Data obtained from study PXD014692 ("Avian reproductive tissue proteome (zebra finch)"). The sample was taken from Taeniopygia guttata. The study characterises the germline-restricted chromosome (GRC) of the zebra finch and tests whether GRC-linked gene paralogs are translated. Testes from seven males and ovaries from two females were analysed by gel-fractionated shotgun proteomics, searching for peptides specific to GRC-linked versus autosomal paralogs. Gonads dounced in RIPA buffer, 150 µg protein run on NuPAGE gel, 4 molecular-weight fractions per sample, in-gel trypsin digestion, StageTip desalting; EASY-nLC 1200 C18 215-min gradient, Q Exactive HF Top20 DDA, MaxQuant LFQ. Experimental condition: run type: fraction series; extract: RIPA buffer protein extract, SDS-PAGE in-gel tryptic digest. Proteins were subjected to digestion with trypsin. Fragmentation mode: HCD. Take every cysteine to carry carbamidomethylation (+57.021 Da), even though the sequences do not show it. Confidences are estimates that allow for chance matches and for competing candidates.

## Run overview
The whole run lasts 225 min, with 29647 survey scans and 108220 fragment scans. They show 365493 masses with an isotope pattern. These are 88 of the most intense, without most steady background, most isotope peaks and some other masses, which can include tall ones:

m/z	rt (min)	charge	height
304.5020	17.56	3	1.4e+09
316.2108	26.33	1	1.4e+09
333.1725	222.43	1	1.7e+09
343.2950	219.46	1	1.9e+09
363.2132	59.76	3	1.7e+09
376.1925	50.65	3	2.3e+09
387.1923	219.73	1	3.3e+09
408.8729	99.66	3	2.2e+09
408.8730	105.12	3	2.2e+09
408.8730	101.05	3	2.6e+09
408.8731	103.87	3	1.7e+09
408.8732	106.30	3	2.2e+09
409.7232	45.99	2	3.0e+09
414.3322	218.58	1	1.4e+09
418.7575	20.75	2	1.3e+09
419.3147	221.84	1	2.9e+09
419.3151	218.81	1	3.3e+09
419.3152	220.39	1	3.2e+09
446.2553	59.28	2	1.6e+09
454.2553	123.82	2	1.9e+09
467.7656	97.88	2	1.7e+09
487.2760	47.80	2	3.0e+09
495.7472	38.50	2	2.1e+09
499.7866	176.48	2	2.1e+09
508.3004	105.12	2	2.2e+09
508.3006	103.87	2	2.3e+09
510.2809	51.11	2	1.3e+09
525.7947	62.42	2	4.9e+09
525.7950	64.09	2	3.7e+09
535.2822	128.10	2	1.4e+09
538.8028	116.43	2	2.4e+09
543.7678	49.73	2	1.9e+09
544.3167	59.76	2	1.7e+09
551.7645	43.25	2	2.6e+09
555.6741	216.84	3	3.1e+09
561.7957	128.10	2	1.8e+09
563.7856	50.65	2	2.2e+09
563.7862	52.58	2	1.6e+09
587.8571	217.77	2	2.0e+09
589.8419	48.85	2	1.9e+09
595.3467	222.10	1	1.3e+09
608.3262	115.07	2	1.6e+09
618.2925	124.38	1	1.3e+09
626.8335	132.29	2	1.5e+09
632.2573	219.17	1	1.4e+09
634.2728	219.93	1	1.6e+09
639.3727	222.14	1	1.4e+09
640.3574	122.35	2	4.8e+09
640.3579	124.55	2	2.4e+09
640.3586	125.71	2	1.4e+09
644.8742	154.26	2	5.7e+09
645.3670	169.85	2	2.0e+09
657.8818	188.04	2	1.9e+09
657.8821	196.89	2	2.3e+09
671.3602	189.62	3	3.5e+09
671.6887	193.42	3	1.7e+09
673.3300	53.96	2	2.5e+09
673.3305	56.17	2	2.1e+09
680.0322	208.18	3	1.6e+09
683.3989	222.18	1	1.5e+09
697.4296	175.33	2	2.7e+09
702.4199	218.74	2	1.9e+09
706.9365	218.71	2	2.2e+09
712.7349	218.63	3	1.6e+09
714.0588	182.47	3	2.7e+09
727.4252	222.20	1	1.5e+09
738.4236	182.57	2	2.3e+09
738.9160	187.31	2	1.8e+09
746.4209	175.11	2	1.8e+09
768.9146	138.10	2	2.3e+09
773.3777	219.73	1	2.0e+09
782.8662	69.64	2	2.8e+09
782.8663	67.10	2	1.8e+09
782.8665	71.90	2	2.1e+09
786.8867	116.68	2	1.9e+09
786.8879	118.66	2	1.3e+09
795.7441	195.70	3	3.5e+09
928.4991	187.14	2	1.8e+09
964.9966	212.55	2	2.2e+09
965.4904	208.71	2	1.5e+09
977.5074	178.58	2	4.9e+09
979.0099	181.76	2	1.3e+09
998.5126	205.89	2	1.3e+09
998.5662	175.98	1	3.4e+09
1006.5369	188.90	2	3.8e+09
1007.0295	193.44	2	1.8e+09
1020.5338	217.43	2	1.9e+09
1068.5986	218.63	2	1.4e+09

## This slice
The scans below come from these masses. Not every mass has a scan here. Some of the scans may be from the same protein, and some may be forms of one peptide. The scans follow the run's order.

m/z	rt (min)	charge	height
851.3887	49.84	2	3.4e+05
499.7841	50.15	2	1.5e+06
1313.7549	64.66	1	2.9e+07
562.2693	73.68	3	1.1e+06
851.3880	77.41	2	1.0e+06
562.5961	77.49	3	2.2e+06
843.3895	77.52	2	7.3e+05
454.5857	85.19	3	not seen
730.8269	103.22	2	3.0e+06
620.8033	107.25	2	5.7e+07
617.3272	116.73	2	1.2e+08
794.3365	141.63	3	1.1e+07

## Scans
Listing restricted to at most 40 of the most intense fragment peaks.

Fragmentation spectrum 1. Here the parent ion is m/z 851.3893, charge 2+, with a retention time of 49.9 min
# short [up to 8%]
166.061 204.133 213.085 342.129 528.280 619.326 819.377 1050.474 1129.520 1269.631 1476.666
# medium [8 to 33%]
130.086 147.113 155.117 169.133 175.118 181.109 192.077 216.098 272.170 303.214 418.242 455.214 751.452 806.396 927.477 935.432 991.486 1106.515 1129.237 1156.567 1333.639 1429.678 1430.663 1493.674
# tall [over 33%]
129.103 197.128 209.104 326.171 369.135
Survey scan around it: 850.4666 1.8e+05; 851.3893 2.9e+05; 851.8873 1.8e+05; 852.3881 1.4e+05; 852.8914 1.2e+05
First choice: AHCLNN(+0.98)GVTDISM(+15.99)PR - near certain
From: ADP-ribose glycohydrolase OARD1 (OARD1, H0YUB7)
Peak identities: y1 (175.118); a2 (181.109); b2 (209.104); y2 (272.170); b3 (369.135); y5 (619.326); y9 (991.486); y10 (1106.515); y11-CH4SO (1156.567); y12 (1333.639); y13-CH4SO (1429.678); y13-NH3 (1476.666); y13 (1493.674)

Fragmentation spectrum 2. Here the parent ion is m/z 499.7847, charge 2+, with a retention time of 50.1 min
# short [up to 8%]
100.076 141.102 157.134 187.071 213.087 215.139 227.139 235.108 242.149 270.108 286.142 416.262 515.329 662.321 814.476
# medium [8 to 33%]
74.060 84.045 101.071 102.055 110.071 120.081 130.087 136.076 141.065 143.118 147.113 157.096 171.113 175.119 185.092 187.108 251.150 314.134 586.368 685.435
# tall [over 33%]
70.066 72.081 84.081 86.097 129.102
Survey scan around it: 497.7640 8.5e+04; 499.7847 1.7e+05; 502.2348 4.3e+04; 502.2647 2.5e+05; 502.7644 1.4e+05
First choice: (+26.02)-TGEVAVLQR - likely
From: ADP-ribose glycohydrolase OARD1 (OARD1, H0YUB7), if the peptide is right
Peak identities: imm. V (72.081); imm. T (74.060); imm. E-H2O (84.045); imm. L/I (86.097); a1 (100.076); imm. Q (101.071); imm. E (102.055); internal VA-CO (143.118); a2 (157.096); internal VA (171.113); y1 (175.119); b2 (185.092); internal GE (187.071); internal LQ (242.149); a3 (286.142); b3 (314.134); y3 (416.262); y4 (515.329); y5 (586.368); y6 (685.435); y7 (814.476)

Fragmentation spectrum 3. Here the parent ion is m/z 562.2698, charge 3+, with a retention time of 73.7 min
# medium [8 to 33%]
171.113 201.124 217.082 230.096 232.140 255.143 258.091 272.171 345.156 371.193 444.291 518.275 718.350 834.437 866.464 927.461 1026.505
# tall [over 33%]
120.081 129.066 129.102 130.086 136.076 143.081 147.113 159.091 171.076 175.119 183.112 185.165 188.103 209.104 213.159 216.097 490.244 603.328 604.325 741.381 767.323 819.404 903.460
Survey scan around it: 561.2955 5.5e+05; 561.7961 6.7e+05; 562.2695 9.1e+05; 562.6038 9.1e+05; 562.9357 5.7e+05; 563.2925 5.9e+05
Against scan 1, the neutral mass is about 16.98 Da lighter. Shared peaks include scan 1's b2, y1 and y2.
First choice: AHCLNNGVTDISMPR - near certain
From: ADP-ribose glycohydrolase OARD1 (OARD1, H0YUB7)
Peak identities: y1 (175.119); b2 (209.104); y2-NH3 (255.143); y2 (272.171); y4 (490.244); y5 (603.328); y6 (718.350); b7 (767.323); y7 (819.404)

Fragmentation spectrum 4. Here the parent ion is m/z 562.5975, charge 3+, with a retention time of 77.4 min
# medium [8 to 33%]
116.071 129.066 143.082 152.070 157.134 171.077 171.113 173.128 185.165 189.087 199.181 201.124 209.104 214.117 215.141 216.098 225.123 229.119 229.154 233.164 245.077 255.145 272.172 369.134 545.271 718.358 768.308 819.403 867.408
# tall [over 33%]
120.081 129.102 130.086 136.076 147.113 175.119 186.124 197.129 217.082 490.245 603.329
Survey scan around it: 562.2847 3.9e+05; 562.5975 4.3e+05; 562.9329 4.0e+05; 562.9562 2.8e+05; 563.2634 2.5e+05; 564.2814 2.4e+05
Against scan 3, this peptide measures about 0.98 Da heavier. Recurring here: that scan's b2, y1, y2, y4, y5, y6 and y7. Shifted by that mass: scan 3's b7 to 768.308.
First choice: AHCLNN(+0.98)GVTDISMPR - likely; AHCLN(+0.98)NGVTDISMPR - long shot
From: ADP-ribose glycohydrolase OARD1 (OARD1, H0YUB7)
Peak identities, taking the likeliest candidate: y1 (175.119); b2 (209.104); y2-NH3 (255.145); y2 (272.172); b3 (369.134); y4 (490.245); y5 (603.329); y6 (718.358); b7 (768.308); y7 (819.403)

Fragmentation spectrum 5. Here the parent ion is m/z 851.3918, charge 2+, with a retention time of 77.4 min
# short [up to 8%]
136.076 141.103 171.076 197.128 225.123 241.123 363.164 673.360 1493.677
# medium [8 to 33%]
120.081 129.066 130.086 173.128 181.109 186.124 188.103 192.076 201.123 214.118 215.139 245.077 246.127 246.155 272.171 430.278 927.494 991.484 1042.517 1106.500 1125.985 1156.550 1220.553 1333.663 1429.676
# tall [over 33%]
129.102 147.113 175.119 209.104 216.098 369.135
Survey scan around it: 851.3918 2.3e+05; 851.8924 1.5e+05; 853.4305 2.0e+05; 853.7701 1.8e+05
Same precursor as scan 1, but 28 min later. The peaks in common include scan 1's b2, b3, y1, y2, y9, y10, y12 and y13.
First choice: AHCLNN(+0.98)GVTDISM(+15.99)PR - very likely
From: ADP-ribose glycohydrolase OARD1 (OARD1, H0YUB7)
Peak identities: y1 (175.119); a2 (181.109); b2 (209.104); y2 (272.171); b3 (369.135); y9-CH4SO (927.494); y9 (991.484); y10-CH4SO (1042.517); y10 (1106.500); y11-CH4SO (1156.550); y11 (1220.553); y12 (1333.663); y13-CH4SO (1429.676); y13 (1493.677)

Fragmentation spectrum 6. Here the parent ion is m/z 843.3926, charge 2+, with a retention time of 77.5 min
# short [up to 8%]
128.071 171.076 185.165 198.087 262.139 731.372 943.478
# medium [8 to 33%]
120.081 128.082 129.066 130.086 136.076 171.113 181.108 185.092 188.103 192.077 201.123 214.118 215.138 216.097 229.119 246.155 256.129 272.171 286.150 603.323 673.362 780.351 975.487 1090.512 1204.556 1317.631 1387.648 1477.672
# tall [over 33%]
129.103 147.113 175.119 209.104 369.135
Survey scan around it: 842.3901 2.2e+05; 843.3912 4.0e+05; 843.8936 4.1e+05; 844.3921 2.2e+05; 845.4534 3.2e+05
Compared with scan 3, this peptide measures about 0.98 Da heavier. The peaks in common include that scan's b2, y1, y2 and y5.
First choice: AHCLNN(+0.98)GVTDISMPR - near certain
From: ADP-ribose glycohydrolase OARD1 (OARD1, H0YUB7)
Peak identities: y1 (175.119); a2 (181.108); internal VT (201.123); b2 (209.104); internal DI (229.119); y2 (272.171); b3 (369.135); y5 (603.323); y9 (975.487); y10 (1090.512); y11 (1204.556); y12 (1317.631); y13 (1477.672)

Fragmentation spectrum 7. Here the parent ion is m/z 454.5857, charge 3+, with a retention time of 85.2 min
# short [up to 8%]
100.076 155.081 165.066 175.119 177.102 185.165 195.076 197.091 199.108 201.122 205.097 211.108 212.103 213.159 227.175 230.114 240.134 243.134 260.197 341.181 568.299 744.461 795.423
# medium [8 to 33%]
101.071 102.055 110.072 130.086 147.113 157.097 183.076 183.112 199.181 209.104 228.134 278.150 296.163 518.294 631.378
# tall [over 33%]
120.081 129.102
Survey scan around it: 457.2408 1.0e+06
First choice: FGGVQELLDQKK - very likely
From: ADP-ribose glycohydrolase OARD1 (OARD1, H0YUB7)
Peak identities: imm. Q (101.071); imm. E (102.055); imm. F (120.081); y1-H2O (129.102); y1-NH3 (130.086); y1 (147.113); a2 (177.102); b2 (205.097); y4 (518.294); y5 (631.378); y6 (744.461)

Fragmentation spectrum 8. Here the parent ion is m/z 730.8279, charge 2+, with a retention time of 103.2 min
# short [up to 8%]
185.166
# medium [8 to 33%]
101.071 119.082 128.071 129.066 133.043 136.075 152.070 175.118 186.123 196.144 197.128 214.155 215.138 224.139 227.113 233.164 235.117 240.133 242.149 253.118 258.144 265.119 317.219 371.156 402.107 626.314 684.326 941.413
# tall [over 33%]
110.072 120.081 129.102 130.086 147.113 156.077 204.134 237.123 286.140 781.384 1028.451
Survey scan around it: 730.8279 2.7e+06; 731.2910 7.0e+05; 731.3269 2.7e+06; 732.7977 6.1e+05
First choice: GDLFSCPGTDALAH - near certain
From: ADP-ribose glycohydrolase OARD1 (OARD1, H0YUB7)
Peak identities: imm. H (110.072); imm. F (120.081); imm. C(cam) (133.043); y1 (156.077); y2 (227.113); a3 (258.144); b3 (286.140); internal PGTD (371.156); y7 (684.326); y8 (781.384); y9 (941.413); y10 (1028.451)

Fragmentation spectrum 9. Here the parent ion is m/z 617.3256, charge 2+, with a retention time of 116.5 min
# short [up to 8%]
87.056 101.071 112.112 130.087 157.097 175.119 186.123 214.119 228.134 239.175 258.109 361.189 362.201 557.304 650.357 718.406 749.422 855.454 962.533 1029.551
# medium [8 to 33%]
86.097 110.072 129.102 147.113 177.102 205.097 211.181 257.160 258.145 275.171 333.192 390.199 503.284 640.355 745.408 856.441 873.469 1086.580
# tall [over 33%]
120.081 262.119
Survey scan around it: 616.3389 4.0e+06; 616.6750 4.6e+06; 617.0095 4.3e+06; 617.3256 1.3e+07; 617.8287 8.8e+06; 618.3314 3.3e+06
Relative to scan 7, this peptide measures about 128.10 Da lighter. Shared peaks include scan 7's b2 and y1. Moved by the same mass: scan 7's y4 to 390.199 (y3 here), y5 to 503.284 (y4 here).
First choice: FGGVQELLDQK - near certain
From: ADP-ribose glycohydrolase OARD1 (OARD1, H0YUB7)
Peak identities: imm. L/I (86.097); imm. Q (101.071); imm. F (120.081); y1-H2O (129.102); y1-NH3 (130.087); y1 (147.113); internal GV (157.097); a2 (177.102); b2 (205.097); internal GGV (214.119); internal VQ (228.134); y2-H2O (257.160); internal QE (258.109); y2-NH3 (258.145); b3 (262.119); y2 (275.171); a4 (333.192); b4 (361.189); y3 (390.199); y4 (503.284); y6 (745.408); y7-H2O (855.454); y7-NH3 (856.441); y7 (873.469); y9 (1029.551); y10 (1086.580)

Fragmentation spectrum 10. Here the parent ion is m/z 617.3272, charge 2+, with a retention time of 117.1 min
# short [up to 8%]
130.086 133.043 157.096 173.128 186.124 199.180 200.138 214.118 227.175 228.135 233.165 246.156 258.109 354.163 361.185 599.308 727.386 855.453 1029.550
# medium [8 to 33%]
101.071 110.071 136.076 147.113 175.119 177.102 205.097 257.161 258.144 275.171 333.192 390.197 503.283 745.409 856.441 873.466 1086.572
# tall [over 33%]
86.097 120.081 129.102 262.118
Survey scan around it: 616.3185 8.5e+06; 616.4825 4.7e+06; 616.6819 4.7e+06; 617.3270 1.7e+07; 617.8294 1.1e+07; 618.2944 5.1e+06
Same precursor as scan 9. Recurring here: that scan's y1, y2, y3, y4, y6, y7, y9 and y10.
First choice: FGGVQELLDQK - near certain
From: ADP-ribose glycohydrolase OARD1 (OARD1, H0YUB7)
Peak identities: imm. L/I (86.097); imm. Q (101.071); imm. F (120.081); y1-H2O (129.102); y1-NH3 (130.086); y1 (147.113); internal GV (157.096); a2 (177.102); internal LL-CO (199.180); internal VQ-CO (200.138); b2 (205.097); internal GGV (214.118); internal LL (227.175); internal VQ (228.135); y2-H2O (257.161); internal QE (258.109); y2-NH3 (258.144); b3 (262.118); y2 (275.171); a4 (333.192); b4 (361.185); y3 (390.197); y4 (503.283); y6 (745.409); y7-H2O (855.453); y7-NH3 (856.441); y7 (873.466); y9 (1029.550); y10 (1086.572)

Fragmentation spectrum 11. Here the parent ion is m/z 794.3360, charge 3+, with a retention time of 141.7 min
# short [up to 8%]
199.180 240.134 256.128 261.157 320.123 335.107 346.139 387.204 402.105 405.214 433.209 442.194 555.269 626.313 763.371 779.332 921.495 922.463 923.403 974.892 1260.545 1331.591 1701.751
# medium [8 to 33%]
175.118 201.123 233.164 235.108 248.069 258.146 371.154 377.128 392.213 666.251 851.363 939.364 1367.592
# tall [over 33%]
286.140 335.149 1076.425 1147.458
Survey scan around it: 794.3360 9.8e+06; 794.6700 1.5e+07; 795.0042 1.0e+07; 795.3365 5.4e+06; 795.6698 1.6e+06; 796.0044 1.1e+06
Compared with scan 8, this peptide measures about 920.34 Da heavier. Shared peaks include that scan's b3. Moved by the same mass: that scan's y1 to 1076.425 (y8 here), y2 to 1147.458 (y9 here), y8 to 1701.751 (y15 here).
First choice: GDLFSCPGTDALAHCISEDCR - near certain
From: ADP-ribose glycohydrolase OARD1 (OARD1, H0YUB7)
Peak identities: y1 (175.118); internal IS (201.123); internal LF-CO (233.164); internal FS (235.108); internal SC (248.069); internal PGT (256.128); a3 (258.146); internal LF (261.157); b3 (286.140); y2 (335.149); internal PGTD (371.154); a4 (405.214); b4 (433.209); internal PGTDA (442.194); y5 (666.251); y6 (779.332); y15 2+ (851.363); y7 (939.364); y17 2+ (974.892); y8 (1076.425); y9 (1147.458); y10 (1260.545); y11 (1331.591); y15 (1701.751)

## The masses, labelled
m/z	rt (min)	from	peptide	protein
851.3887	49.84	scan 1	AHCLNN(+0.98)GVTDISM(+15.99)PR	OARD1
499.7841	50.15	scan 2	(+26.02)-TGEVAVLQR (uncertain)	OARD1, if the peptide is right
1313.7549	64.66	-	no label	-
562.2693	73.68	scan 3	AHCLNNGVTDISMPR	OARD1
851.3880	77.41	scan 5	AHCLNN(+0.98)GVTDISM(+15.99)PR	OARD1
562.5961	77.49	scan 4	AHCLNN(+0.98)GVTDISMPR (uncertain)	OARD1
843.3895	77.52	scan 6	AHCLNN(+0.98)GVTDISMPR	OARD1
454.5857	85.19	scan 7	FGGVQELLDQKK	OARD1
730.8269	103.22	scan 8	GDLFSCPGTDALAH	OARD1
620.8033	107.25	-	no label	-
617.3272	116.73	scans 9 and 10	FGGVQELLDQK	OARD1
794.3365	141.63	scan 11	GDLFSCPGTDALAHCISEDCR	OARD1

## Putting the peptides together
- Scans 1, 3, 4, 5, 6, 7, 8, 9, 10 and 11: 5 peptides of ADP-ribose glycohydrolase OARD1 (OARD1, H0YUB7). These scans cover residues 52-72, 85-96 and 138-152 of its 185 residues. Scan 2 may belong here too.